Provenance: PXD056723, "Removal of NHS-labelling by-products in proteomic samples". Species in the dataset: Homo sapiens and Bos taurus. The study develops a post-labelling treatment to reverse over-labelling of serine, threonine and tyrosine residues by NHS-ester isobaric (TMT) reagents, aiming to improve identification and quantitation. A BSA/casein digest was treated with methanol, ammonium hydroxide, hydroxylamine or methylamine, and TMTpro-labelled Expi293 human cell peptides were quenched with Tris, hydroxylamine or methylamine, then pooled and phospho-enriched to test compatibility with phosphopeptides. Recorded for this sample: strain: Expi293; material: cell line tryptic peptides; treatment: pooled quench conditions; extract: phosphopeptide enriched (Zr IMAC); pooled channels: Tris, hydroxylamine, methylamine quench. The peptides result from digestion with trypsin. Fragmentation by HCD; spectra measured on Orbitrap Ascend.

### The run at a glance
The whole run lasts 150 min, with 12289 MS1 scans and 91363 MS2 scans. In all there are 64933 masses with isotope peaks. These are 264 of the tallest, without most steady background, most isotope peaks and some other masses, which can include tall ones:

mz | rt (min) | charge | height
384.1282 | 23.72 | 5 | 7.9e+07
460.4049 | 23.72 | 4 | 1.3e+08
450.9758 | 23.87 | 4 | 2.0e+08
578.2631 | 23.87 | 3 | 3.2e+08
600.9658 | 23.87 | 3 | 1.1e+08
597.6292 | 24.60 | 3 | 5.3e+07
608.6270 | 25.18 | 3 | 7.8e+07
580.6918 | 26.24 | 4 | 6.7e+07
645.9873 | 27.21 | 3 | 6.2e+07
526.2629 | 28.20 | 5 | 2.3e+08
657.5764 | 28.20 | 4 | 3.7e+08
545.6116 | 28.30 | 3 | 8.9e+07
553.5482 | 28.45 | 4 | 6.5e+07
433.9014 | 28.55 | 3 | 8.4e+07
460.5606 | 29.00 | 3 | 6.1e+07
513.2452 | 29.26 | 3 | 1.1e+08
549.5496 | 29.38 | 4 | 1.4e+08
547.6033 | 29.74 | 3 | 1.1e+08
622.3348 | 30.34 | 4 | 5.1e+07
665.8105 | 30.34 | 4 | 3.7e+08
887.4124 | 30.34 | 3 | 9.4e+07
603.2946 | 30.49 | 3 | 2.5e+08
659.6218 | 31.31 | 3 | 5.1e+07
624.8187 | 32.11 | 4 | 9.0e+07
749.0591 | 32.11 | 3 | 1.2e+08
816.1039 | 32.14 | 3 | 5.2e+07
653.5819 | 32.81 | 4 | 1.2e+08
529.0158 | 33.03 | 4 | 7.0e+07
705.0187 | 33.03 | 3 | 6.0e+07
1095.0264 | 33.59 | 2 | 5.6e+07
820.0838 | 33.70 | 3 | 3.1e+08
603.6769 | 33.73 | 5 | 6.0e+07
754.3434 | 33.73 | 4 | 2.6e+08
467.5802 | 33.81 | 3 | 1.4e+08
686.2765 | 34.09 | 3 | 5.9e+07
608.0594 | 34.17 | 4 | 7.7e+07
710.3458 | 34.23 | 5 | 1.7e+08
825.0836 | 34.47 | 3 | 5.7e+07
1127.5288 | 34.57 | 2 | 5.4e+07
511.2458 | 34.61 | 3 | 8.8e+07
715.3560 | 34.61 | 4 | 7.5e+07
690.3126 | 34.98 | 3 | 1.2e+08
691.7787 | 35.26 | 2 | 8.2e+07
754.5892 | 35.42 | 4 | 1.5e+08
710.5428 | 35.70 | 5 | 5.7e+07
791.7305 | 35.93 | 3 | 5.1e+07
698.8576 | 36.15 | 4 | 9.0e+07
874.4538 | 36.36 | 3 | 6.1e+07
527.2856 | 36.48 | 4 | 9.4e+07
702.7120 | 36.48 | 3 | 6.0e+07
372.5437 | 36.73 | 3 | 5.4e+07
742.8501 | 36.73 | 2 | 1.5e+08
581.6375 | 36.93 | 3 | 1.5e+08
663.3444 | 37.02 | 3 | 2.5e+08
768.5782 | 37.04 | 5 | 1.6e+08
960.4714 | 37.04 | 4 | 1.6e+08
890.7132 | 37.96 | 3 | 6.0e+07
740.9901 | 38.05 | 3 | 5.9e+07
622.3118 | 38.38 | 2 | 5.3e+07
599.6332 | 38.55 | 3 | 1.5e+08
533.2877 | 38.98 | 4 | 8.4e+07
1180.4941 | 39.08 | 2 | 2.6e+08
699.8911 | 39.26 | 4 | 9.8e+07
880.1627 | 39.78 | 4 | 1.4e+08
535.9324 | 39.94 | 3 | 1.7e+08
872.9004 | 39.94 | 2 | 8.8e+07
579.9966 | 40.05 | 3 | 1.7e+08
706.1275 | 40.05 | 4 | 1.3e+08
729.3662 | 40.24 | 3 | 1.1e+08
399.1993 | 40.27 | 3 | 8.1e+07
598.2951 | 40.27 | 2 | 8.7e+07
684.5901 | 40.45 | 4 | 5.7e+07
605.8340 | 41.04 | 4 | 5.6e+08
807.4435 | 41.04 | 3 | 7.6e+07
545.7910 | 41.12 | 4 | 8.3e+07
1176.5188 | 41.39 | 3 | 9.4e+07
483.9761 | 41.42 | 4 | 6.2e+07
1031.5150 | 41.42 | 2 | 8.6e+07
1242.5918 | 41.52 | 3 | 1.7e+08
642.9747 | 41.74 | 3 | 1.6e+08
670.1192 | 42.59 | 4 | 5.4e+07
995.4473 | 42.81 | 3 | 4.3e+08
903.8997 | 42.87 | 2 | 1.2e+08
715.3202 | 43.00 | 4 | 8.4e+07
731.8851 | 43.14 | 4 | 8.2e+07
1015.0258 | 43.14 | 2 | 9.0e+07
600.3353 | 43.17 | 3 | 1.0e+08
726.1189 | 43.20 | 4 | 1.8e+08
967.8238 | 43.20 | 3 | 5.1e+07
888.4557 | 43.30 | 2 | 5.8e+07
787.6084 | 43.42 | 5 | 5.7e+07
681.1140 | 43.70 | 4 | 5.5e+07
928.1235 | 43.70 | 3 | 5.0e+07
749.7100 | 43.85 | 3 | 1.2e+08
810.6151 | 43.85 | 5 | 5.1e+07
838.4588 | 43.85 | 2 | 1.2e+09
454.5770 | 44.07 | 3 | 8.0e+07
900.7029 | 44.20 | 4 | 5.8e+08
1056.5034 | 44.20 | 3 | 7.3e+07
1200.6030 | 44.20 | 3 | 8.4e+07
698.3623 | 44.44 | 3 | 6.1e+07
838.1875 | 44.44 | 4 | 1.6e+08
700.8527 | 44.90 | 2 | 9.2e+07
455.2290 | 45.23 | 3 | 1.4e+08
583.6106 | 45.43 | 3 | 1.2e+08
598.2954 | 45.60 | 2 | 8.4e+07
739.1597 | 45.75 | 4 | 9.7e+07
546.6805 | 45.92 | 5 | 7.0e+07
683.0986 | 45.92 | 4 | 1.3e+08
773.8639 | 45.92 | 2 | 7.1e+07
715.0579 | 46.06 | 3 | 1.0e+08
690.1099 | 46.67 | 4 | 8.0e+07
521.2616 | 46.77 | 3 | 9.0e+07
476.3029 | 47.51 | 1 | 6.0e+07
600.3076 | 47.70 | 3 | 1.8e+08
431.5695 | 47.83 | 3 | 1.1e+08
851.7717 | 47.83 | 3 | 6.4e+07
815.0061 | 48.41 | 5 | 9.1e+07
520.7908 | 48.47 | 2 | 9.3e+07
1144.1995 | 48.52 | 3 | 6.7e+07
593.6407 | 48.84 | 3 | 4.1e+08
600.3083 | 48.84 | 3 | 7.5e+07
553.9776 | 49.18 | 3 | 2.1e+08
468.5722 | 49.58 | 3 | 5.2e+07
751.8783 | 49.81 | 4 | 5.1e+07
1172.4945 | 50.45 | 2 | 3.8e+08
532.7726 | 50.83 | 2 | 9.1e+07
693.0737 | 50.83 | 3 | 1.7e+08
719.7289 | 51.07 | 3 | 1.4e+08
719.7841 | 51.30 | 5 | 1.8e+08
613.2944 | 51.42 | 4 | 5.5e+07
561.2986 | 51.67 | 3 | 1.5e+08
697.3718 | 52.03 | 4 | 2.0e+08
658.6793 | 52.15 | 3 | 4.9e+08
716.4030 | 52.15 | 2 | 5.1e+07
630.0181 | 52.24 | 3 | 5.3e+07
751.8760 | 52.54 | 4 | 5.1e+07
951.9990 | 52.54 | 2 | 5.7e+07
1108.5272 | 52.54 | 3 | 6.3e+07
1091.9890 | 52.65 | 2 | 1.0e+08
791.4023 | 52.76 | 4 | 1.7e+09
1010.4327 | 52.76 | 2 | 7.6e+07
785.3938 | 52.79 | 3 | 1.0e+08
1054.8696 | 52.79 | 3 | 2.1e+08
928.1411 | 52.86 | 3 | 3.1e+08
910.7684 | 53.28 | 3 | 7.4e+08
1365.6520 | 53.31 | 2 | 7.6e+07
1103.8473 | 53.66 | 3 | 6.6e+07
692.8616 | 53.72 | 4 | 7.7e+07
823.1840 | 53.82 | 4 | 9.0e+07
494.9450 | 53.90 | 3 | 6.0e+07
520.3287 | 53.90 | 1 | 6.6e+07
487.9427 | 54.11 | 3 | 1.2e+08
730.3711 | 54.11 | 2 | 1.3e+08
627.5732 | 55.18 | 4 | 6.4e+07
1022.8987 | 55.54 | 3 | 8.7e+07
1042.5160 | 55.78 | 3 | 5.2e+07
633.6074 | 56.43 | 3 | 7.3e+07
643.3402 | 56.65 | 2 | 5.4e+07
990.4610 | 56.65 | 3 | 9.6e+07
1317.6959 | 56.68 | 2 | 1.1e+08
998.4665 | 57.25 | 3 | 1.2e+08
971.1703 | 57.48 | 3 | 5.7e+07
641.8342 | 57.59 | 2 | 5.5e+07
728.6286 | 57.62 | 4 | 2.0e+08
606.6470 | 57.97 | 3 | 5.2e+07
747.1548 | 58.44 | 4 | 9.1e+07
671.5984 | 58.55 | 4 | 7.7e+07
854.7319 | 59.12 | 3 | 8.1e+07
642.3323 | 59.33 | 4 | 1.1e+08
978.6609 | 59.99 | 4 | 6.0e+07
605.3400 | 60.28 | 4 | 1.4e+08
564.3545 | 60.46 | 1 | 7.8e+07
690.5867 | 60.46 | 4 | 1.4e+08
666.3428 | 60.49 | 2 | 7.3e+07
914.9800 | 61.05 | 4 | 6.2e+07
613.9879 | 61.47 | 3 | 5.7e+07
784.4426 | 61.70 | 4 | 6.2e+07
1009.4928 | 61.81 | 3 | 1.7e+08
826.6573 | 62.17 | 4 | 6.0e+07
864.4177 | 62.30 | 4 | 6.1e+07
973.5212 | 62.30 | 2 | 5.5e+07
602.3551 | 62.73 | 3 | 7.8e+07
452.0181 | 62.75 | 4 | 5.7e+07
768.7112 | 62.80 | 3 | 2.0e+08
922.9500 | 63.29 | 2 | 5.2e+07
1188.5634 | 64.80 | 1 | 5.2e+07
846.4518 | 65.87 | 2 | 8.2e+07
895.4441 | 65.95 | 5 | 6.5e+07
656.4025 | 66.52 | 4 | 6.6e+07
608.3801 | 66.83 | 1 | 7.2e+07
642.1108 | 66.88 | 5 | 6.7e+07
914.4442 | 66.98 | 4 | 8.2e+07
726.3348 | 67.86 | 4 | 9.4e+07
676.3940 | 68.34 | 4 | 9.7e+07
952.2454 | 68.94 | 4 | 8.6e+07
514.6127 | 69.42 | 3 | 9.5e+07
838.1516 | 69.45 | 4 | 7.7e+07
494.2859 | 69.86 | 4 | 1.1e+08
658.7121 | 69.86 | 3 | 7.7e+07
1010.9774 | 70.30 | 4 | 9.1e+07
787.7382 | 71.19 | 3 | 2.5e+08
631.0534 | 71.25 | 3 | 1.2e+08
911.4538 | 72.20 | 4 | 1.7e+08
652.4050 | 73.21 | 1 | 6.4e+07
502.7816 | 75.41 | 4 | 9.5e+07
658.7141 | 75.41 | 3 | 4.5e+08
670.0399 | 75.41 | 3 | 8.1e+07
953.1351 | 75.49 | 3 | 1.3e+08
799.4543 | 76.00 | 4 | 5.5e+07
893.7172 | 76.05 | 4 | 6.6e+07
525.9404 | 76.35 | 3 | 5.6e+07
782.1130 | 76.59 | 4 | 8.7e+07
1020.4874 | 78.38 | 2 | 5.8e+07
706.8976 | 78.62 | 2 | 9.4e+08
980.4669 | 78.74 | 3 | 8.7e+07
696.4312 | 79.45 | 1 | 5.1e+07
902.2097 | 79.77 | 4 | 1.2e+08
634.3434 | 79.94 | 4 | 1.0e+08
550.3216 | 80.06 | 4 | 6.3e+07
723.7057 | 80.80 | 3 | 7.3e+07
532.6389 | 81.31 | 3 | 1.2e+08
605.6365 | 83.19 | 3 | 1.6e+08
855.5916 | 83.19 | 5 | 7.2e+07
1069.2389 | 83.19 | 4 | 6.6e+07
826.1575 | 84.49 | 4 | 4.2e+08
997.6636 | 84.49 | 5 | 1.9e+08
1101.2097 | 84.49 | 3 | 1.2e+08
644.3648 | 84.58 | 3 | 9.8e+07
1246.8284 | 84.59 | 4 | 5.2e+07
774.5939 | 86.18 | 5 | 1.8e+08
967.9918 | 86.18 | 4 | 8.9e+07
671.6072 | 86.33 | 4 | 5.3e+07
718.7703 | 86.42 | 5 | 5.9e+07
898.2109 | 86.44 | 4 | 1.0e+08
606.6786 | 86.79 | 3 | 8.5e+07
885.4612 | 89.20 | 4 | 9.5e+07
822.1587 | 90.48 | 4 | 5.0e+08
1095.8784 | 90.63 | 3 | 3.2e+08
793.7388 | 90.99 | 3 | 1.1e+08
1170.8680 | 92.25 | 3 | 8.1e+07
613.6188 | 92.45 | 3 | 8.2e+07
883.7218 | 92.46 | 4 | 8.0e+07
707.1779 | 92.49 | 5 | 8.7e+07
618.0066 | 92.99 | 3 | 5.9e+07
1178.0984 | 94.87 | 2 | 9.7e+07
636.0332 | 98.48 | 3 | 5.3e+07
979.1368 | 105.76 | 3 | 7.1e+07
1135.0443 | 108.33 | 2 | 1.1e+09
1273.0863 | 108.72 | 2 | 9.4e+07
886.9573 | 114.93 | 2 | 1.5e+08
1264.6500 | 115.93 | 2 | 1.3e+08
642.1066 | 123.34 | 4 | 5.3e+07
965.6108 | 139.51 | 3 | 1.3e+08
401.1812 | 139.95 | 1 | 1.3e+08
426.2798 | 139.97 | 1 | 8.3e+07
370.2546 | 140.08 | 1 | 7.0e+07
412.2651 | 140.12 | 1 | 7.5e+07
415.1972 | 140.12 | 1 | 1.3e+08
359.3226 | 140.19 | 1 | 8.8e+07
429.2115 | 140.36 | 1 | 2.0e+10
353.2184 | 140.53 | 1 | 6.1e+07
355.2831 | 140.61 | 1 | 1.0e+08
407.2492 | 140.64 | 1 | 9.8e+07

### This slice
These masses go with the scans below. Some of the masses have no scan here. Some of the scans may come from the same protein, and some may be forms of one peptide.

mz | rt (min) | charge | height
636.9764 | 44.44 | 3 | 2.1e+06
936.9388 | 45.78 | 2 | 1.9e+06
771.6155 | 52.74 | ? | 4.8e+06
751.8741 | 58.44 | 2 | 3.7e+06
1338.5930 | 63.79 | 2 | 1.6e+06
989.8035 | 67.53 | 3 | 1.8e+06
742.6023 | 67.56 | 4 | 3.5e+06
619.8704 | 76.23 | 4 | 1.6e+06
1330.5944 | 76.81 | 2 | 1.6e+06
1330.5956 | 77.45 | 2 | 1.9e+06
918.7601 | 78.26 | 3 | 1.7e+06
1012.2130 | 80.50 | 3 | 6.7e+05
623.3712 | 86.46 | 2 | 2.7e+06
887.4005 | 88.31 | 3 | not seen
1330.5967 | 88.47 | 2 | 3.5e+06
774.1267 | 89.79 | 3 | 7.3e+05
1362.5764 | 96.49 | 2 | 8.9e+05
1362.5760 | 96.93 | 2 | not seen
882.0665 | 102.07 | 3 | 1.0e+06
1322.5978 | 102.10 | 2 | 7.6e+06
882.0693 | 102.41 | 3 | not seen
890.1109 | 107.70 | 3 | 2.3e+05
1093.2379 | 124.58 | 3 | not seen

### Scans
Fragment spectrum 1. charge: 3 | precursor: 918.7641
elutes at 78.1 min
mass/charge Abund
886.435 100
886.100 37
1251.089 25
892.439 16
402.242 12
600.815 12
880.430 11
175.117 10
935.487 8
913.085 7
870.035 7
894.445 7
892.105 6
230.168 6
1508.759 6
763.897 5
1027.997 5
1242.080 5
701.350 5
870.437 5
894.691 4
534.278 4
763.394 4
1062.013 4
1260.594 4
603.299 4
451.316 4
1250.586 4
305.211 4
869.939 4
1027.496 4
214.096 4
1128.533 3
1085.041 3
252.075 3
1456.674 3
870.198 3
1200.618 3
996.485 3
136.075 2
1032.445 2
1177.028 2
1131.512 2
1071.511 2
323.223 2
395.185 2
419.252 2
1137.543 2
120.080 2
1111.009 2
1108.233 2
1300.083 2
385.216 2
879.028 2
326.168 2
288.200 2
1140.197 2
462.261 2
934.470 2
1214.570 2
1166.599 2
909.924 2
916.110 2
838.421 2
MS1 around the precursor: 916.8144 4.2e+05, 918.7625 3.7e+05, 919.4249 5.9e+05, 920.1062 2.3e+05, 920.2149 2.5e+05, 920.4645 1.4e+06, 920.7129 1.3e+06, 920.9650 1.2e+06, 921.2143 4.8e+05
Leading candidate: [TMTpro]-NDS[Phospho]GEENVPLDLTREPSDNLR (99%)
Protein: Rapamycin-insensitive companion of mTOR (RICTOR, Q6R327)
Matched peaks:
175.117,y1
288.200,y2
402.242,y3
701.350,y6
1200.618,y10
600.815,y10 2+
763.394,y13 2+
934.470,y16 2+
1027.496,y18 2+
1111.009,y19 2+
419.252,b1
534.278,b2
1177.028,b18 2+
385.216,y3-NH3
1508.759,y13-NH3
1062.013,y19-H3PO4 2+
603.299,b3-H3PO4
1032.445,b7-H3PO4
1131.512,b8-H3PO4
1456.674,b11-H3PO4
886.100,prec-H3PO4 3+
913.085,prec-NH3 3+
326.168,int. PLD
305.211,cleaved tag
763.897,y13 2+ isotope
886.435,prec-H3PO4 3+ isotope
1027.997,y18 2+ isotope

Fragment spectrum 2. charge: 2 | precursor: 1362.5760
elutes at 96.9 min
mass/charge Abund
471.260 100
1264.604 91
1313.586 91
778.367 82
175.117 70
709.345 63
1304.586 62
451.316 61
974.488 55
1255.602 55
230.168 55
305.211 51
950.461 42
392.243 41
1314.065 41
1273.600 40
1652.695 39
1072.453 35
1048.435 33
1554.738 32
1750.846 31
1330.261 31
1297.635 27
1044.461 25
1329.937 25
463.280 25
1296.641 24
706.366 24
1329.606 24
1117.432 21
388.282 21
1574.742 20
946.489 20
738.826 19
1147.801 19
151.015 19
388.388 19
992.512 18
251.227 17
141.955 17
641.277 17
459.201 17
Leading candidate: [TMTpro]-SAMDS[Phospho]PVPASMFAPEPSS[Phospho]PGAAR (75%) or [TMTpro]-SAMDS[Phospho]PVPASMFAPEPS[Phospho]SPGAAR (15%)
Protein: GTP-binding protein 1 (GTPBP1, O00178)
Matched peaks (first sequence):
175.117,y1
471.260,y5
1048.435,y10
1652.695,y16
392.243,b1
463.280,b2
709.345,b4
1072.453,b7
950.461,y10-H3PO4
1554.738,y16-H3PO4
1750.846,y18-H3PO4
778.367,b5-H3PO4
974.488,b7-H3PO4
1044.461,a7
1313.586,prec-H3PO4 2+
305.211,cleaved tag

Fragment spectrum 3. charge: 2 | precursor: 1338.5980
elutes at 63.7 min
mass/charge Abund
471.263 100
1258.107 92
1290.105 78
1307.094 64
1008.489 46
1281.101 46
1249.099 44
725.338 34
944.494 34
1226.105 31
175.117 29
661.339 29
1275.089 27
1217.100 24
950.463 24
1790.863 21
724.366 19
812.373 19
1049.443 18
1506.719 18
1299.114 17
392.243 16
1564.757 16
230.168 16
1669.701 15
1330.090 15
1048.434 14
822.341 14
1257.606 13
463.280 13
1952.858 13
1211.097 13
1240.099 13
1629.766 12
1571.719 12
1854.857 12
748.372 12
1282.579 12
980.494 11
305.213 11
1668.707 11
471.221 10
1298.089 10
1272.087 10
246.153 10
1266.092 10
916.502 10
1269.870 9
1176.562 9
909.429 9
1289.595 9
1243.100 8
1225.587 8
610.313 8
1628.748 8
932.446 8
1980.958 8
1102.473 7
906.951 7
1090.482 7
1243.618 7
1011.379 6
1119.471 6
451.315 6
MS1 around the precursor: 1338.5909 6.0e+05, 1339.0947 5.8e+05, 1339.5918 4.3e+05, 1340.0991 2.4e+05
Leading candidate: [TMTpro]-SAM[Oxidation]DSPVPASM[Oxidation]FAPEPSS[Phospho]PGAAR (95%) or [TMTpro]-SAM[Oxidation]DSPVPASM[Oxidation]FAPEPS[Phospho]SPGAAR (5%)
Protein: GTP-binding protein 1 (GTPBP1, O00178)
Matched peaks (first sequence):
175.117,y1
246.153,y2
471.263,y5
822.341,y8
1048.434,y10
1119.471,y11
392.243,b1
463.280,b2
610.313,b3
725.338,b4
812.373,b5
909.429,b6
1008.489,b7
1628.748,b13
724.366,y8-H3PO4
950.463,y10-H3PO4
661.339,b4-CH4SO
748.372,b5-CH4SO
944.494,b7-CH4SO
1564.757,b13-CH4SO
980.494,a7
1289.595,prec-H3PO4 2+
1330.090,prec-NH3 2+
305.213,cleaved tag
1049.443,y10 isotope

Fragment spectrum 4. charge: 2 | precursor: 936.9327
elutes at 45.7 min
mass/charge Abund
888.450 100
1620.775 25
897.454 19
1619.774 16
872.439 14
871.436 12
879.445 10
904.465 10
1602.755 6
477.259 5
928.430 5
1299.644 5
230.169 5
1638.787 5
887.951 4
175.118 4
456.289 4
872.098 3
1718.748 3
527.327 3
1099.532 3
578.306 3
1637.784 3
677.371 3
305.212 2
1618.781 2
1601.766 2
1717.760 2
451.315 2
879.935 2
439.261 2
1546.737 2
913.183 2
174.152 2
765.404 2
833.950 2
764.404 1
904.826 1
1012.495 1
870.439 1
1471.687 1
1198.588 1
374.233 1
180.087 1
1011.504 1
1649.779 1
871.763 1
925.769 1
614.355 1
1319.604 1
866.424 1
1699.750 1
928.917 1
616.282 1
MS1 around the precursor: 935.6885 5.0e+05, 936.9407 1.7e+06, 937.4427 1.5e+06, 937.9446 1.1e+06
Leading candidate: [TMTpro]-GDTVSAS[Phospho]PC[Carbamidomethyl]SAPLAR (98%)
Protein: Superkiller complex protein 2 (SKIC2, Q15477)
Matched peaks:
175.118,y1
456.289,y4
527.327,y5
614.355,y6
871.436,y8
477.259,b2
578.306,b3
677.371,b4
764.404,b5
439.261,y4-NH3
1011.504,y10-H3PO4
904.465,b7-H3PO4
1319.604,b11-H3PO4
887.951,prec-H3PO4 2+
928.430,prec-NH3 2+
305.212,cleaved tag

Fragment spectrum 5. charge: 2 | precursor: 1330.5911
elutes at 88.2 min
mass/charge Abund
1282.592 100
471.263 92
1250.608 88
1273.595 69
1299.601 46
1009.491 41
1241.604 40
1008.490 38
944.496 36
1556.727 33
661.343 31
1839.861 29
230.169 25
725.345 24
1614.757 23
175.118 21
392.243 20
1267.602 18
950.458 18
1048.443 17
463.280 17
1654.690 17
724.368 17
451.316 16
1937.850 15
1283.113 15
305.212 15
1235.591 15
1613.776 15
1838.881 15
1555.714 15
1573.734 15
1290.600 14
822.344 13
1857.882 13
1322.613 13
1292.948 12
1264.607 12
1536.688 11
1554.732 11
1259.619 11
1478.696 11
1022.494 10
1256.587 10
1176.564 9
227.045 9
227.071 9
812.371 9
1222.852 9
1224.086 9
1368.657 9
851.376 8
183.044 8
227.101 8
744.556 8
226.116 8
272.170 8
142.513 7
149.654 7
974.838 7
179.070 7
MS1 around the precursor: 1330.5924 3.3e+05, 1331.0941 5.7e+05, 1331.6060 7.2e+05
Relative to scan 3, this peptide measures about 16.01 Da lighter. Recurring here: that scan's b2, b4, b5, b7, y1, y5, y8 and y10.
Leading candidate: [TMTpro]-SAM[Oxidation]DSPVPASMFAPEPSS[Phospho]PGAAR (85%) or another sequence or form (15%)
Protein: GTP-binding protein 1 (GTPBP1, O00178)
Matched peaks:
175.118,y1
471.263,y5
822.344,y8
1048.443,y10
392.243,b1
463.280,b2
725.345,b4
812.371,b5
1008.490,b7
724.368,y8-H3PO4
950.458,y10-H3PO4
1299.601,y13-H3PO4
1554.732,y16-H3PO4
661.343,b4-CH4SO
944.496,b7-CH4SO
226.116,int. PGA
305.212,cleaved tag
1009.491,b7 isotope

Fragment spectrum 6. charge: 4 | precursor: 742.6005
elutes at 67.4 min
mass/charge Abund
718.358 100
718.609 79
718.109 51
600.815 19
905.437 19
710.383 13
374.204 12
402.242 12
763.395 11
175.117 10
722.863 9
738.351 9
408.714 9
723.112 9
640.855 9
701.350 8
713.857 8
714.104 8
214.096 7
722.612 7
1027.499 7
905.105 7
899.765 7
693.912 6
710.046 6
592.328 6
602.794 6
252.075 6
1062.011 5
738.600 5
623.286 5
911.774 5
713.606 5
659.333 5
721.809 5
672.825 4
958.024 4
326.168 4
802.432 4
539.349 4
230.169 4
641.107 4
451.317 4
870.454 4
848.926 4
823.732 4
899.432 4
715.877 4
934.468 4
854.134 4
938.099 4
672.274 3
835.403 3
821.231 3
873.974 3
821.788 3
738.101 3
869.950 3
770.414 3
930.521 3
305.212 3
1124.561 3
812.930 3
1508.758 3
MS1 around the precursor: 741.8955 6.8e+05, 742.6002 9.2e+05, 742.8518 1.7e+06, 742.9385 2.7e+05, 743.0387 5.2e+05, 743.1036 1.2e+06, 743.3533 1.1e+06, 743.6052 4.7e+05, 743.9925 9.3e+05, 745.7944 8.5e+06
Against scan 1, this peptide measures about 213.10 Da heavier. The peaks in common include scan 1's y1, y3, y6, y10 2+, y13 2+, y16 2+ and y18 2+.
Leading candidate: [TMTpro]-GRNDS[Phospho]GEENVPLDLTREPSDNLR (90%)
Protein: Rapamycin-insensitive companion of mTOR (RICTOR, Q6R327)
Matched peaks:
175.117,y1
402.242,y3
701.350,y6
600.815,y10 2+
763.395,y13 2+
812.930,y14 2+
869.950,y15 2+
934.468,y16 2+
1027.499,y18 2+
374.204,b4 2+
672.274,b9 2+
721.809,b10 2+
1508.758,y13-NH3
1062.011,y19-H3PO4 2+
408.714,b5-H3PO4 2+
623.286,b9-H3PO4 2+
672.825,b10-H3PO4 2+
835.403,b13-H3PO4 2+
718.109,prec-H3PO4 4+
738.101,prec-H2O 4+
738.351,prec-NH3 4+
326.168,int. PLD
305.212,cleaved tag
718.358,prec-H3PO4 4+ isotope
718.609,prec-H3PO4 4+ 2nd isotope
738.600,prec-NH3 4+ isotope
870.454,y15 2+ isotope

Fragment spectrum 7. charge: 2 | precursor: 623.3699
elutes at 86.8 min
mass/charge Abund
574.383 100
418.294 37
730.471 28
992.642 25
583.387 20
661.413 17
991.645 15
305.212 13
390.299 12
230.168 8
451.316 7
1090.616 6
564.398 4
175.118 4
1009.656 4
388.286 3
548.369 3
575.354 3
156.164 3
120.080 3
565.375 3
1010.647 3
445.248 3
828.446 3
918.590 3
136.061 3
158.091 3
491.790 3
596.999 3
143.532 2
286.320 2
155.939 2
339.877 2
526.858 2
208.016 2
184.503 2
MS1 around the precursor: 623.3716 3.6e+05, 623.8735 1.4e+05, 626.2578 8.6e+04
Leading candidate: not identified

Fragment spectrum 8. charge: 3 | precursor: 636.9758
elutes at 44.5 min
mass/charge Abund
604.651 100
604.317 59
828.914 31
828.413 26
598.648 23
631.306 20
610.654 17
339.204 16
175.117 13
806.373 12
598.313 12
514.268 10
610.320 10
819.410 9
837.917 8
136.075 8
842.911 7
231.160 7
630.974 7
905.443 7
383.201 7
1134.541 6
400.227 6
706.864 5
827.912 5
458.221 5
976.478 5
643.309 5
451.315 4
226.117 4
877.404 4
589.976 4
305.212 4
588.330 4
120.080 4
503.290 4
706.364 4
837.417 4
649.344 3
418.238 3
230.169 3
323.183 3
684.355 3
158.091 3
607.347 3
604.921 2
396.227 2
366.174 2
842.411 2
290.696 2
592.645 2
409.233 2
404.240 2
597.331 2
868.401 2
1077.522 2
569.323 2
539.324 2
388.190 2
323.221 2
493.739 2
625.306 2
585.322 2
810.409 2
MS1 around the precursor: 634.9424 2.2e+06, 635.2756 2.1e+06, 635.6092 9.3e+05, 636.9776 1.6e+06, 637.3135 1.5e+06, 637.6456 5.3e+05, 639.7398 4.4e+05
Leading candidate: [TMTpro]-RFS[Phospho]GTAVYENPQR (99%)
Protein: Zinc finger protein 518A (ZNF518A, Q6AHZ1)
Matched peaks:
175.117,y1
400.227,y3
514.268,y4
643.309,y5
806.373,y6
905.443,y7
976.478,y8
1077.522,y9
1134.541,y10
231.160,b1 2+
388.190,b3 2+
158.091,y1-NH3
383.201,y3-NH3
625.306,y5-H2O
339.204,b3-H3PO4 2+
418.238,b5-H3PO4 2+
458.221,b5-H2O 2+
493.739,b6-H2O 2+
503.290,b7-H3PO4 2+
649.344,b9-H3PO4 2+
706.364,b10-H3PO4 2+
604.317,prec-H3PO4 3+
630.974,prec-H2O 3+
631.306,prec-NH3 3+
226.117,int. PQ
120.080,immonium F
136.075,immonium Y
305.212,cleaved tag
604.651,prec-H3PO4 3+ isotope
706.864,b10-H3PO4 2+ isotope

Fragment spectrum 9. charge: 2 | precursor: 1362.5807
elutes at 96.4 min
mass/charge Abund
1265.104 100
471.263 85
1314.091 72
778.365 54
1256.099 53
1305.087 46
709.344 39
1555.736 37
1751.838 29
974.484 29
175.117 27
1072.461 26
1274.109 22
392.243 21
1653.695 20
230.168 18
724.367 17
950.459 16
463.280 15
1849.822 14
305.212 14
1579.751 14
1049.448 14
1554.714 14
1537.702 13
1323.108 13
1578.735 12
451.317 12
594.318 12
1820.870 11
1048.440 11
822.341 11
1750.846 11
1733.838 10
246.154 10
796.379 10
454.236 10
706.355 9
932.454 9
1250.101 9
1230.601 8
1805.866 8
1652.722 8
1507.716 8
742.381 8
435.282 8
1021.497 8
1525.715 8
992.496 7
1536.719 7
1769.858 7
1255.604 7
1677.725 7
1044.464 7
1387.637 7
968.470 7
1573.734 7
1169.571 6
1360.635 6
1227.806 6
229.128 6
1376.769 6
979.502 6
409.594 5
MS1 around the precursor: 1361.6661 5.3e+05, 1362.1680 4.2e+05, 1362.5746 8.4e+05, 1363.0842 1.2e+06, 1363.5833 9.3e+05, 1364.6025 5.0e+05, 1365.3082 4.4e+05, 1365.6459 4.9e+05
Relative to scan 3, this peptide measures about 47.97 Da heavier. Recurring here: that scan's b1, b2, y1, y2, y5, y8 and y10.
Leading candidate: [TMTpro]-SAMDS[Phospho]PVPASMFAPEPSS[Phospho]PGAAR (90%) or [TMTpro]-SAMDS[Phospho]PVPASMFAPEPS[Phospho]SPGAAR (10%)
Protein: GTP-binding protein 1 (GTPBP1, O00178)
Matched peaks (first sequence):
175.117,y1
246.154,y2
471.263,y5
822.341,y8
1048.440,y10
392.243,b1
463.280,b2
594.318,b3
709.344,b4
1072.461,b7
229.128,y2-NH3
454.236,y5-NH3
724.367,y8-H3PO4
950.459,y10-H3PO4
1021.497,y11-H3PO4
1554.714,y16-H3PO4
1750.846,y18-H3PO4
778.365,b5-H3PO4
974.484,b7-H3PO4
1360.635,b11-H3PO4
1507.716,b12-H3PO4
1578.735,b13-H3PO4
435.282,a2
1044.464,a7
305.212,cleaved tag
1049.448,y10 isotope
1579.751,b13-H3PO4 isotope

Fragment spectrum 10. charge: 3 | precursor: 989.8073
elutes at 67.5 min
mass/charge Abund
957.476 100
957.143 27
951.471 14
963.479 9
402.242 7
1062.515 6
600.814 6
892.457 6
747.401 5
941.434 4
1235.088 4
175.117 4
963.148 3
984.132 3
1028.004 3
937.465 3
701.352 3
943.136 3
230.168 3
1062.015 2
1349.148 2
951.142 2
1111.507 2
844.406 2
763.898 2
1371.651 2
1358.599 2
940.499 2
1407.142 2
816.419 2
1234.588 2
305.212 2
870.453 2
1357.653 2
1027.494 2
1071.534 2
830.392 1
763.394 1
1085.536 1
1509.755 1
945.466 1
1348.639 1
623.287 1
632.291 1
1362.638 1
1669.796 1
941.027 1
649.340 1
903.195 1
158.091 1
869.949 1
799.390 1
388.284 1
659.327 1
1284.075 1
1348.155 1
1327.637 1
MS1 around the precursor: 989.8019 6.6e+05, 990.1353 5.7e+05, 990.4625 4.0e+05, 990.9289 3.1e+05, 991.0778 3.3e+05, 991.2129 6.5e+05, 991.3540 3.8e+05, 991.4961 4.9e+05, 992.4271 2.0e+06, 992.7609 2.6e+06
The same neutral mass as scan 6, in a different charge state and at about the same time. The peaks in common include scan 6's y1, y3, y6, y10 2+, y13 2+, y15 2+ and y18 2+.
Leading candidate: [TMTpro]-GRNDS[Phospho]GEENVPLDLTREPSDNLR (90%)
Protein: Rapamycin-insensitive companion of mTOR (RICTOR, Q6R327)
Matched peaks:
175.117,y1
402.242,y3
701.352,y6
830.392,y7
600.814,y10 2+
763.394,y13 2+
869.949,y15 2+
1027.494,y18 2+
747.401,b4
158.091,y1-NH3
1062.015,y19-H3PO4 2+
816.419,b5-H3PO4
623.287,b9-H3PO4 2+
1669.796,b13-H3PO4
1234.588,b20-H3PO4 2+
1348.155,b22-H3PO4 2+
957.143,prec-H3PO4 3+
984.132,prec-NH3 3+
305.212,cleaved tag
763.898,y13 2+ isotope
870.453,y15 2+ isotope
1028.004,y18 2+ isotope
1062.515,y19-H3PO4 2+ isotope
1235.088,b20-H3PO4 2+ isotope

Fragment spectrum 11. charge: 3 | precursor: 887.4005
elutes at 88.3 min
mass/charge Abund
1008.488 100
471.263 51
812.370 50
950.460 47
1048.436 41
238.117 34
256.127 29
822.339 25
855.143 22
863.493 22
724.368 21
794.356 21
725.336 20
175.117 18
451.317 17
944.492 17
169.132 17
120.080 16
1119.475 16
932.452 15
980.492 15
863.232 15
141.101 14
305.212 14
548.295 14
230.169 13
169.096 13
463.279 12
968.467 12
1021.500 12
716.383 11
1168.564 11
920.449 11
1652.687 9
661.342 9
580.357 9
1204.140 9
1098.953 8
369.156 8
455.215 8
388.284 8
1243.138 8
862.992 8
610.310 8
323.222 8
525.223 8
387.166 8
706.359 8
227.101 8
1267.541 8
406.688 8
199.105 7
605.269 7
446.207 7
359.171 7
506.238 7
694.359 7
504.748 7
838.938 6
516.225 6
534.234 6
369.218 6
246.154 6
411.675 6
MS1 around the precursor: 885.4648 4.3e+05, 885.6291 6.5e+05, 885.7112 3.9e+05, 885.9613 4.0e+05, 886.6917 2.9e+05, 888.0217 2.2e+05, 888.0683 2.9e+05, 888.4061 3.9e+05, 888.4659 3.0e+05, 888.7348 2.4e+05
Same neutral mass as scan 5, in a different charge state and at about the same time. The peaks in common include scan 5's b2, b4, b5, b7, y1, y5, y8 and y10.
Leading candidate: [TMTpro]-SAM[Oxidation]DSPVPASMFAPEPSS[Phospho]PGAAR (90%) or [TMTpro]-SAM[Oxidation]DSPVPASMFAPEPS[Phospho]SPGAAR (10%)
Protein: GTP-binding protein 1 (GTPBP1, O00178)
Matched peaks (first sequence):
175.117,y1
246.154,y2
471.263,y5
822.339,y8
411.675,y8 2+
1048.436,y10
1119.475,y11
1652.687,y16
463.279,b2
610.310,b3
725.336,b4
812.370,b5
1008.488,b7
724.368,y8-H3PO4
950.460,y10-H3PO4
1021.500,y11-H3PO4
1168.564,y12-H3PO4
661.342,b4-CH4SO
794.356,b5-H2O
944.492,b7-CH4SO
980.492,a7
141.101,int. PA-CO
169.096,int. PA
199.105,int. PE-CO
227.101,int. PE
238.117,int. PAS-H2O
256.127,int. PAS
387.166,int. PASM
534.234,int. PASMF
605.269,int. PASMFA
120.080,immonium F
305.212,cleaved tag

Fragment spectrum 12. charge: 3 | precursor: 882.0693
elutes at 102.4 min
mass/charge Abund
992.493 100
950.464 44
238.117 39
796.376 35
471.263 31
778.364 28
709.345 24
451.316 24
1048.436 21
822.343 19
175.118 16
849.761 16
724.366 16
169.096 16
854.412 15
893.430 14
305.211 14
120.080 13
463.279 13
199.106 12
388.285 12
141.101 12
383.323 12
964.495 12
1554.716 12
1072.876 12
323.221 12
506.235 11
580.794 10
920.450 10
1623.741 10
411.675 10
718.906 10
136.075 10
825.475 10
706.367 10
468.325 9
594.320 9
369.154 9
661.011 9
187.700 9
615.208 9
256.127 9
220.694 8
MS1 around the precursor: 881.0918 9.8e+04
Against scan 9, this peptide measures about 79.96 Da lighter. Recurring here: scan 9's b2, b3, b4, y1, y5, y8 and y10. Shifted by that mass: that scan's b7 to 992.493.
Leading candidate: [TMTpro]-SAMDSPVPASMFAPEPSS[Phospho]PGAAR (80%) or [TMTpro]-SAMDSPVPASMFAPEPS[Phospho]SPGAAR (10%)
Protein: GTP-binding protein 1 (GTPBP1, O00178)
Matched peaks (first sequence):
175.118,y1
471.263,y5
822.343,y8
411.675,y8 2+
1048.436,y10
463.279,b2
594.320,b3
709.345,b4
796.376,b5
893.430,b6
992.493,b7
724.366,y8-H3PO4
950.464,y10-H3PO4
1554.716,y16-H3PO4
778.364,b5-H2O
964.495,a7
141.101,int. PA-CO
169.096,int. PA
238.117,int. PAS-H2O
256.127,int. PAS
120.080,immonium F
305.211,cleaved tag

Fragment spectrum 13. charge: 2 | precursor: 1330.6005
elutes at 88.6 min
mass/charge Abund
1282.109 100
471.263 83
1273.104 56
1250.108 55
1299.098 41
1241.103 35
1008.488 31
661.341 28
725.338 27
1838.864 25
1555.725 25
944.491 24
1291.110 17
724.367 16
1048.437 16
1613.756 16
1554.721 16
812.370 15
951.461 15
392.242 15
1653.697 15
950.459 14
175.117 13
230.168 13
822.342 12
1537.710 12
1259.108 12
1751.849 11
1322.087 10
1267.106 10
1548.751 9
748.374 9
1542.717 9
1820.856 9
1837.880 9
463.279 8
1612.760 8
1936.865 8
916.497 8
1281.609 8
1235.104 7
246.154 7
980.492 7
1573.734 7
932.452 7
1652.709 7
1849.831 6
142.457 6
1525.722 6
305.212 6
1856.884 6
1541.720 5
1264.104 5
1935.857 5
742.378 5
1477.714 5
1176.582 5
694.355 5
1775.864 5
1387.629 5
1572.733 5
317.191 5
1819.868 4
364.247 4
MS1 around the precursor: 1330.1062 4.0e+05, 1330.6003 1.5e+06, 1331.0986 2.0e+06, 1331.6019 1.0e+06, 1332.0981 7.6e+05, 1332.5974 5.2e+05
The same neutral mass as scan 11, at another charge and at about the same time. The peaks in common include scan 11's b5, b7, y1, y2, y5, y8, y10 and y16.
Leading candidate: [TMTpro]-SAM[Oxidation]DSPVPASMFAPEPSS[Phospho]PGAAR (95%)
Protein: GTP-binding protein 1 (GTPBP1, O00178)
Matched peaks:
175.117,y1
246.154,y2
317.191,y3
471.263,y5
822.342,y8
1048.437,y10
1652.709,y16
1935.857,y19
392.242,b1
463.279,b2
725.338,b4
812.370,b5
1008.488,b7
1176.582,b9
1541.720,b12
1612.760,b13
1838.864,b15
724.367,y8-H3PO4
950.459,y10-H3PO4
1554.721,y16-H3PO4
1837.880,y19-H3PO4
661.341,b4-CH4SO
748.374,b5-CH4SO
944.491,b7-CH4SO
1477.714,b12-CH4SO
1548.751,b13-CH4SO
1820.856,b15-H2O
364.247,a1
980.492,a7
1281.609,prec-H3PO4 2+
1322.087,prec-NH3 2+
305.212,cleaved tag
951.461,y10-H3PO4 isotope
1542.717,b12 isotope
1555.725,y16-H3PO4 isotope
1936.865,y19 isotope

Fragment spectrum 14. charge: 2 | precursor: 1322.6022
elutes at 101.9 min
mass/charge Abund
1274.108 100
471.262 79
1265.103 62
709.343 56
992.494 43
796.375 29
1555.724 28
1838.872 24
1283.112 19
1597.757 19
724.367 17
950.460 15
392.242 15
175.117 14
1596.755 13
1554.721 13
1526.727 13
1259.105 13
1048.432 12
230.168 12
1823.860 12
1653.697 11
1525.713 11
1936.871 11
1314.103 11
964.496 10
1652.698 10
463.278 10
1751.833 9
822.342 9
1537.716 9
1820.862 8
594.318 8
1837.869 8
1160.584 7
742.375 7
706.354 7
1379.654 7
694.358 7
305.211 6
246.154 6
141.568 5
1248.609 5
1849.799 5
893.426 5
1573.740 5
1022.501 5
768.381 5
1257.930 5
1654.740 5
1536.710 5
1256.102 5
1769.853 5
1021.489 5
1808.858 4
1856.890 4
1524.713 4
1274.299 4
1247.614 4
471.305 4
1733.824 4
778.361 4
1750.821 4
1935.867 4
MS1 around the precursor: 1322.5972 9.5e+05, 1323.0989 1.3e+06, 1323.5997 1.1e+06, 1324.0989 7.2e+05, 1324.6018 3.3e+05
Compared with scan 9, the neutral mass is about 79.96 Da lighter. Shared peaks include that scan's b2, b3, b4, y1, y2, y5, y8 and y10. Shifted by that mass: scan 9's b7 to 992.494.
Leading candidate: [TMTpro]-SAMDSPVPASMFAPEPSS[Phospho]PGAAR (95%) or [TMTpro]-SAMDSPVPASMFAPEPS[Phospho]SPGAAR (5%)
Protein: GTP-binding protein 1 (GTPBP1, O00178)
Matched peaks (first sequence):
175.117,y1
246.154,y2
471.262,y5
822.342,y8
1048.432,y10
1652.698,y16
392.242,b1
463.278,b2
594.318,b3
709.343,b4
796.375,b5
893.426,b6
992.494,b7
1160.584,b9
1247.614,b10
1525.713,b12
1596.755,b13
724.367,y8-H3PO4
950.460,y10-H3PO4
1021.489,y11-H3PO4
1554.721,y16-H3PO4
1837.869,y19-H3PO4
778.361,b5-H2O
768.381,a5
964.496,a7
305.211,cleaved tag
1022.501,y11-H3PO4 isotope
1248.609,b10 isotope
1526.727,b12 isotope
1597.757,b13 isotope
1653.697,y16 isotope

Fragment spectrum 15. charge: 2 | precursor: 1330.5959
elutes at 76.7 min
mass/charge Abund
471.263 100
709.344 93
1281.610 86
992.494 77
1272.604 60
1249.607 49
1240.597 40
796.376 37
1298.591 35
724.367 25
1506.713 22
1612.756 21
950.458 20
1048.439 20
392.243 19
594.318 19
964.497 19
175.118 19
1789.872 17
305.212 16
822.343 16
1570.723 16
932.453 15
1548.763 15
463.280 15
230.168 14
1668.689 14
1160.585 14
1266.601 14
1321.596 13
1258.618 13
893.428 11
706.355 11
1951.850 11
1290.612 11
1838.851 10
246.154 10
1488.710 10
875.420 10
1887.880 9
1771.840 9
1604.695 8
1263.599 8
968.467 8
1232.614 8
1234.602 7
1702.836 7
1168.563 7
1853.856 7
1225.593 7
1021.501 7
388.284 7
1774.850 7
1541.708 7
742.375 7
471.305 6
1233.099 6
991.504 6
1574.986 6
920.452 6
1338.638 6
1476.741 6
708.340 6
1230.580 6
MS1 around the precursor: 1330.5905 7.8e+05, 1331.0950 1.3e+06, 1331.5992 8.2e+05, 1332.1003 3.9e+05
Same neutral mass as scan 11, at another charge, but 12 min earlier. A modification may sit on another residue here, which would move the fragments between the two sites. The peaks in common include scan 11's b2, y1, y2, y5, y8 and y10.
Leading candidate: [TMTpro]-SAMDSPVPASM[Oxidation]FAPEPSS[Phospho]PGAAR (95%) or [TMTpro]-SAMDSPVPASM[Oxidation]FAPEPS[Phospho]SPGAAR (5%)
Protein: GTP-binding protein 1 (GTPBP1, O00178)
Matched peaks (first sequence):
175.118,y1
246.154,y2
471.263,y5
822.343,y8
1048.439,y10
1668.689,y16
1951.850,y19
392.243,b1
463.280,b2
594.318,b3
709.344,b4
796.376,b5
893.428,b6
992.494,b7
1160.585,b9
1541.708,b12
1612.756,b13
1838.851,b15
724.367,y8-H3PO4
950.458,y10-H3PO4
1021.501,y11-H3PO4
1168.563,y12-H3PO4
1570.723,y16-H3PO4
1604.695,y16-CH4SO
1853.856,y19-H3PO4
875.420,b6-H2O
1548.763,b13-CH4SO
1774.850,b15-CH4SO
964.497,a7
1281.610,prec-H3PO4 2+
1298.591,prec-CH4SO 2+
1321.596,prec-H2O 2+
305.212,cleaved tag

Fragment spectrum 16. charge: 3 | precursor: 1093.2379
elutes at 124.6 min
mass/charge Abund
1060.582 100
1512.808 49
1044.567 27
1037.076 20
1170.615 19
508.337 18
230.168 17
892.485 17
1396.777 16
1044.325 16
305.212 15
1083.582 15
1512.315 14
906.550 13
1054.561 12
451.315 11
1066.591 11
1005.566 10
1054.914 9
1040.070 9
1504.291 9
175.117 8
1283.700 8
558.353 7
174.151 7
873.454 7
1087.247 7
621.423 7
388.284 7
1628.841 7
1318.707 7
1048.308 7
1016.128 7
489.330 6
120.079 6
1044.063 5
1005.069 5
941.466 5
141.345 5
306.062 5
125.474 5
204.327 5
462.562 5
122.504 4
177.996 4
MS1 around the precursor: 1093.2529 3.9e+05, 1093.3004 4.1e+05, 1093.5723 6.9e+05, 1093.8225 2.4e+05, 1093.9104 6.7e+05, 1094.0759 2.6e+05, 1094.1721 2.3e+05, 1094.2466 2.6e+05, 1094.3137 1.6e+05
Leading candidate: [TMTpro]-ALS[Phospho]YASLDK[TMTpro]EDLLSPINQNTLQR (75%) or [TMTpro]-ALSYAS[Phospho]LDK[TMTpro]EDLLSPINQNTLQR (15%)
Protein: Rapamycin-insensitive companion of mTOR (RICTOR, Q6R327)
Matched peaks (first sequence):
175.117,y1
873.454,y7
1083.582,y9
1170.615,y10
1283.700,y11
1396.777,y12
1037.076,y15 2+
489.330,b2
941.466,b11 2+
1054.561,b13 2+
558.353,b3-H3PO4
892.485,b11-H3PO4 2+
1005.566,b13-H3PO4 2+
1060.582,prec-H3PO4 3+
1087.247,prec-H2O 3+
305.212,cleaved tag

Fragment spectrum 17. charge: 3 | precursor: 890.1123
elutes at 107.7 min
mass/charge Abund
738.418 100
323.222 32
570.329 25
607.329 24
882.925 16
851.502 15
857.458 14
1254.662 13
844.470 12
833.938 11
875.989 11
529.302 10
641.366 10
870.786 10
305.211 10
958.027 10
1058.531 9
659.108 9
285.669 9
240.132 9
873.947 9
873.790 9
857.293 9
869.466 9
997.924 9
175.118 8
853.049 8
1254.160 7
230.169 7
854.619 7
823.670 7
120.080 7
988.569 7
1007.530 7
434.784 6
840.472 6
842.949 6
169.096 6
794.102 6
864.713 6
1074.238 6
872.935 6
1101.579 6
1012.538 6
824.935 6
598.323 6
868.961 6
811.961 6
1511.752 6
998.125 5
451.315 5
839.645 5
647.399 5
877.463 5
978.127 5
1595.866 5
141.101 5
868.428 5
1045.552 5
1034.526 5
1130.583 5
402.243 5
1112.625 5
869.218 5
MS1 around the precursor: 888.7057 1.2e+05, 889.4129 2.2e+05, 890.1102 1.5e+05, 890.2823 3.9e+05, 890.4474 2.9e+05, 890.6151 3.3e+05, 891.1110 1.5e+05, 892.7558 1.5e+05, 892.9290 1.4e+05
Leading candidate: unidentified

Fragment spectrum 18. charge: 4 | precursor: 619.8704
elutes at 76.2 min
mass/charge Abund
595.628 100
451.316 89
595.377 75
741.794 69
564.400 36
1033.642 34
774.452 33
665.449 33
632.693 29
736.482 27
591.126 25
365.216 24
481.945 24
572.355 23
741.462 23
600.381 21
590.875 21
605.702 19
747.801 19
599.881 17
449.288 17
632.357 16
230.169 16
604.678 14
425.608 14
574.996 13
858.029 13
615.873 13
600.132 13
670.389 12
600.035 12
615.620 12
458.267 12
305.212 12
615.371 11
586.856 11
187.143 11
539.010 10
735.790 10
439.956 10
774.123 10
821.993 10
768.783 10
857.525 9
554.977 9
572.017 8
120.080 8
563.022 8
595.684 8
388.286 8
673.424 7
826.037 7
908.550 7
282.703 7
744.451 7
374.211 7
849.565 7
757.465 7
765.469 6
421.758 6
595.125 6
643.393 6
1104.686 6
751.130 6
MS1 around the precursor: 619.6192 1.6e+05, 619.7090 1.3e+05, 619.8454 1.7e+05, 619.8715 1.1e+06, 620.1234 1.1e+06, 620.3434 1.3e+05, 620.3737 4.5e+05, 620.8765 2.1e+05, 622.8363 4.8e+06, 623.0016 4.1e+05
Leading candidate: [TMTpro]-RAQS[Phospho]LK[TMTpro]APSIATIK[TMTpro] (99%)
Protein: Rapamycin-insensitive companion of mTOR (RICTOR, Q6R327)
Matched peaks:
451.316,y1
564.400,y2
282.703,y2 2+
665.449,y3
736.482,y4
849.565,y5
1033.642,y7
1104.686,y8
458.267,b6 3+
481.945,b7 3+
604.678,b11 3+
365.216,b4-H3PO4 2+
421.758,b5-H3PO4 2+
673.424,b7-H3PO4 2+
765.469,b9-H3PO4 2+
857.525,b11-H3PO4 2+
595.377,prec-H3PO4 4+
615.371,prec-H2O 4+
615.620,prec-NH3 4+
305.212,cleaved tag
595.628,prec-H3PO4 4+ isotope
615.873,prec-NH3 4+ isotope
858.029,b11-H3PO4 2+ isotope

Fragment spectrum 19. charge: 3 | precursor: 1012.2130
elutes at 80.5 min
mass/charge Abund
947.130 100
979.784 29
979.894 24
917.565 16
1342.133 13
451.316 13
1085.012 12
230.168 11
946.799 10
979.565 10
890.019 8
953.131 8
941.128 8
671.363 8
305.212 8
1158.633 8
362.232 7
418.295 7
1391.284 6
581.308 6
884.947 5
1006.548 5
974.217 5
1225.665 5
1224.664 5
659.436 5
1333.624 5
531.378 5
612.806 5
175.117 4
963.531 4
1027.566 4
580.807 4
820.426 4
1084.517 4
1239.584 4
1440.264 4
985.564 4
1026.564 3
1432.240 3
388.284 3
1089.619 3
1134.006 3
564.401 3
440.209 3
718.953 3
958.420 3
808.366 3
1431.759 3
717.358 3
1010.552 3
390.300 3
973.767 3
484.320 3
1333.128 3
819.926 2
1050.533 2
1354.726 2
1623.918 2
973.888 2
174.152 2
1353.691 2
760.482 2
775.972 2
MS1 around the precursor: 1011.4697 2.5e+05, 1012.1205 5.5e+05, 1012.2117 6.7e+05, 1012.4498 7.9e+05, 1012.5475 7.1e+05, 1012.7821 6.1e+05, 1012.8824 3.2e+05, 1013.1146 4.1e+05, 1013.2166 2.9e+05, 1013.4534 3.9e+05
Leading candidate: [TMTpro]-LLQTTNNS[Phospho]PMNSK[TMTpro]PQQIK[TMTpro] (95%)
Protein: GTP-binding protein 1 (GTPBP1, O00178)
Matched peaks:
451.316,y1
564.401,y2
917.565,y5
718.953,y7 2+
775.972,y8 2+
890.019,y10 2+
418.295,b1
531.378,b2
659.436,b3
760.482,b4
1089.619,b7
1158.633,b8-H3PO4
1239.584,b8-NH3
1010.552,b13-H3PO4 2+
1050.533,b13-H2O 2+
390.300,a1
979.565,prec-H3PO4 3+
1006.548,prec-NH3 3+
305.212,cleaved tag
979.894,prec-H3PO4 3+ isotope

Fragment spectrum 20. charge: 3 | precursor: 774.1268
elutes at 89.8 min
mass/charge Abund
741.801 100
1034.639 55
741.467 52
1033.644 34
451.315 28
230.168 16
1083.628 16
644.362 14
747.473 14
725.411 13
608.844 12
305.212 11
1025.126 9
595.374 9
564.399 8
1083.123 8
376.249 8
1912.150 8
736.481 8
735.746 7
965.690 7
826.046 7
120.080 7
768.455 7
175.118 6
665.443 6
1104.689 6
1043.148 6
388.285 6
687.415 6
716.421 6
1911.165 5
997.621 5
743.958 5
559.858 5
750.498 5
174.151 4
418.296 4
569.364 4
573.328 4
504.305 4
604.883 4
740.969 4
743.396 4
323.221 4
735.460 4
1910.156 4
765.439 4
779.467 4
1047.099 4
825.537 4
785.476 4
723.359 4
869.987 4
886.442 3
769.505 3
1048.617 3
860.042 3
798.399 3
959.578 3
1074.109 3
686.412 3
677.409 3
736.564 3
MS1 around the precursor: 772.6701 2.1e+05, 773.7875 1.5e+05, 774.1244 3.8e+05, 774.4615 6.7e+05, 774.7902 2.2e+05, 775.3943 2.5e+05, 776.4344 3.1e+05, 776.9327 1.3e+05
Relative to scan 18, the neutral mass is about 156.09 Da lighter. Recurring here: that scan's y1, y2, y3, y4, y7 and y8.
Leading candidate: [TMTpro]-AQS[Phospho]LK[TMTpro]APSIATIK[TMTpro] (99%)
Protein: Rapamycin-insensitive companion of mTOR (RICTOR, Q6R327)
Matched peaks:
451.315,y1
564.399,y2
665.443,y3
736.481,y4
1033.644,y7
1104.689,y8
825.537,y10 2+
376.249,b1
504.305,b2
608.844,b5 2+
644.362,b6 2+
860.042,y11-H3PO4 2+
573.328,b3-H3PO4
686.412,b4-H3PO4
559.858,b5-H3PO4 2+
595.374,b6-H3PO4 2+
687.415,b8-H3PO4 2+
743.958,b9-H3PO4 2+
779.467,b10-H3PO4 2+
869.987,b11-H2O 2+
741.467,prec-H3PO4 3+
768.455,prec-NH3 3+
305.212,cleaved tag
741.801,prec-H3PO4 3+ isotope
826.046,y10 2+ isotope

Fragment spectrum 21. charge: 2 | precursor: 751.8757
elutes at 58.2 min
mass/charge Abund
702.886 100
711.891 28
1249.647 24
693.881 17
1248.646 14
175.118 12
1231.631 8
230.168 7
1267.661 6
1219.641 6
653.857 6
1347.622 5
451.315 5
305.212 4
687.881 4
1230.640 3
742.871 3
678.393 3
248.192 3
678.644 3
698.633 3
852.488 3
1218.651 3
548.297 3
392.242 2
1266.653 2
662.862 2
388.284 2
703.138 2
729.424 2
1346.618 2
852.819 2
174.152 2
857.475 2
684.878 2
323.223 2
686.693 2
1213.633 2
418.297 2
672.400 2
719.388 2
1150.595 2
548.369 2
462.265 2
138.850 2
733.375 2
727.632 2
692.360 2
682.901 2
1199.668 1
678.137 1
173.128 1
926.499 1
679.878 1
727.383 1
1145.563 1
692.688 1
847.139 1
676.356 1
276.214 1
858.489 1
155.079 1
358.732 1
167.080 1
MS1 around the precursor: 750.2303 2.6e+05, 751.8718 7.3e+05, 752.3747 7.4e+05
Leading candidate: [TMTpro]-SSS[Phospho]QGPLSSIR (75%) or [TMTpro]-SS[Phospho]SQGPLSSIR (20%)
Protein: SH3 domain containing 19 (SH3D19, A0A3Q1N8G0, Bos taurus)
Matched peaks (first sequence):
175.118,y1
462.265,y4
672.400,y6
729.424,y7
857.475,y8
392.242,b1
926.499,y9-H3PO4
548.297,b3-H3PO4
676.356,b4-H3PO4
733.375,b5-H3PO4
1230.640,b10-H3PO4
702.886,prec-H3PO4 2+
742.871,prec-H2O 2+
305.212,cleaved tag

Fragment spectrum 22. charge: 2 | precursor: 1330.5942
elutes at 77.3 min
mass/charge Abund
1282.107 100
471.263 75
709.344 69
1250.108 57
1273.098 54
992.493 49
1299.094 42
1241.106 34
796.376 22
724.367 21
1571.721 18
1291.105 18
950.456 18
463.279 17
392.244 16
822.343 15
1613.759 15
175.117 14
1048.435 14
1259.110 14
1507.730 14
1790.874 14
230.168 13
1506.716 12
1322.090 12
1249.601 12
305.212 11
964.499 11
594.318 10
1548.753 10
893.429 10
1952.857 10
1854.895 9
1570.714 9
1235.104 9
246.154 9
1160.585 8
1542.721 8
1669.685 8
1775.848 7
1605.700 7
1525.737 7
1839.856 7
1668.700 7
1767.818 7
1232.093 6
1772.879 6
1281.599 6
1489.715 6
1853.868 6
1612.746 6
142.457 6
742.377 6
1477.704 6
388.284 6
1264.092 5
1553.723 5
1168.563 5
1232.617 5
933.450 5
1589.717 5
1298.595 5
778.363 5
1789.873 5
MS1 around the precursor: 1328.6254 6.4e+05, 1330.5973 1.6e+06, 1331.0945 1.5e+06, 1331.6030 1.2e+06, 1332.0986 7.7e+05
The same precursor as scan 15. The peaks in common include that scan's b9, b13, y1, y2, y5, y8, y10 and y16.
Leading candidate: [TMTpro]-SAMDSPVPASM[Oxidation]FAPEPSS[Phospho]PGAAR (95%)
Protein: GTP-binding protein 1 (GTPBP1, O00178)
Matched peaks:
175.117,y1
246.154,y2
471.263,y5
822.343,y8
1048.435,y10
1668.700,y16
392.244,b1
463.279,b2
594.318,b3
709.344,b4
796.376,b5
893.429,b6
992.493,b7
1160.585,b9
1612.746,b13
724.367,y8-H3PO4
950.456,y10-H3PO4
1168.563,y12-H3PO4
1570.714,y16-H3PO4
1853.868,y19-H3PO4
778.363,b5-H2O
1548.753,b13-CH4SO
964.499,a7
1281.599,prec-H3PO4 2+
1298.595,prec-CH4SO 2+
1322.090,prec-NH3 2+
305.212,cleaved tag

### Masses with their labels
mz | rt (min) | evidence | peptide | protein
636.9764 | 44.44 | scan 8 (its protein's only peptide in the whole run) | [TMTpro]-RFS[Phospho]GTAVYENPQR | ZNF518A (rests on one peptide)
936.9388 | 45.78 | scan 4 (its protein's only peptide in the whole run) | [TMTpro]-GDTVSAS[Phospho]PC[Carbamidomethyl]SAPLAR | SKIC2 (rests on one peptide)
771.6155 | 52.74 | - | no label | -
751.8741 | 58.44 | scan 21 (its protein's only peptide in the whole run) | [TMTpro]-SSS[Phospho]QGPLSSIR (site uncertain) | SH3D19 (rests on one peptide)
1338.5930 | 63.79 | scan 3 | [TMTpro]-SAM[Oxidation]DSPVPASM[Oxidation]FAPEPSS[Phospho]PGAAR (site uncertain) | GTPBP1
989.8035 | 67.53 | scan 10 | [TMTpro]-GRNDS[Phospho]GEENVPLDLTREPSDNLR | RICTOR
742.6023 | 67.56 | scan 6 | [TMTpro]-GRNDS[Phospho]GEENVPLDLTREPSDNLR | RICTOR
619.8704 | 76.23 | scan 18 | [TMTpro]-RAQS[Phospho]LK[TMTpro]APSIATIK[TMTpro] | RICTOR
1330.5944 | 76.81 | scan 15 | [TMTpro]-SAMDSPVPASM[Oxidation]FAPEPSS[Phospho]PGAAR (site uncertain) | GTPBP1
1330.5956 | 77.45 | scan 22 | [TMTpro]-SAMDSPVPASM[Oxidation]FAPEPSS[Phospho]PGAAR | GTPBP1
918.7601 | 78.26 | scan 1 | [TMTpro]-NDS[Phospho]GEENVPLDLTREPSDNLR | RICTOR
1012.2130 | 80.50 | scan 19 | [TMTpro]-LLQTTNNS[Phospho]PMNSK[TMTpro]PQQIK[TMTpro] | GTPBP1
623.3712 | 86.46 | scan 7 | no label | -
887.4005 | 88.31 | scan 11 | [TMTpro]-SAM[Oxidation]DSPVPASMFAPEPSS[Phospho]PGAAR (site uncertain) | GTPBP1
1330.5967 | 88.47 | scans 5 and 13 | [TMTpro]-SAM[Oxidation]DSPVPASMFAPEPSS[Phospho]PGAAR | GTPBP1
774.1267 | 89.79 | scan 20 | [TMTpro]-AQS[Phospho]LK[TMTpro]APSIATIK[TMTpro] | RICTOR
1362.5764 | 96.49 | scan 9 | [TMTpro]-SAMDS[Phospho]PVPASMFAPEPSS[Phospho]PGAAR (site uncertain) | GTPBP1
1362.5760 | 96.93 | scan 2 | [TMTpro]-SAMDS[Phospho]PVPASMFAPEPSS[Phospho]PGAAR (site uncertain) | GTPBP1
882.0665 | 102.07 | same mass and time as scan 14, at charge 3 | [TMTpro]-SAMDSPVPASMFAPEPSS[Phospho]PGAAR (site uncertain) | GTPBP1
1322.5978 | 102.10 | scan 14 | [TMTpro]-SAMDSPVPASMFAPEPSS[Phospho]PGAAR (site uncertain) | GTPBP1
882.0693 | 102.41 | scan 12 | [TMTpro]-SAMDSPVPASMFAPEPSS[Phospho]PGAAR (site uncertain) | GTPBP1
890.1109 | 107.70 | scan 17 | no label | -
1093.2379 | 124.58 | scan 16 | [TMTpro]-ALS[Phospho]YASLDK[TMTpro]EDLLSPINQNTLQR (site uncertain) | RICTOR

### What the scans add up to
- Scans 1, 6, 10, 16, 18 and 20: 5 peptides of Rapamycin-insensitive companion of mTOR (RICTOR, Q6R327). These scans cover residues 17-39, 1299-1312 and 1383-1405 of its 1708 residues.
- Scans 2, 3, 5, 9, 11, 12, 13, 14, 15, 19 and 22: 2 peptides of GTP-binding protein 1 (GTPBP1, O00178). These scans cover residues 8-30 and 573-590 of its 669 residues.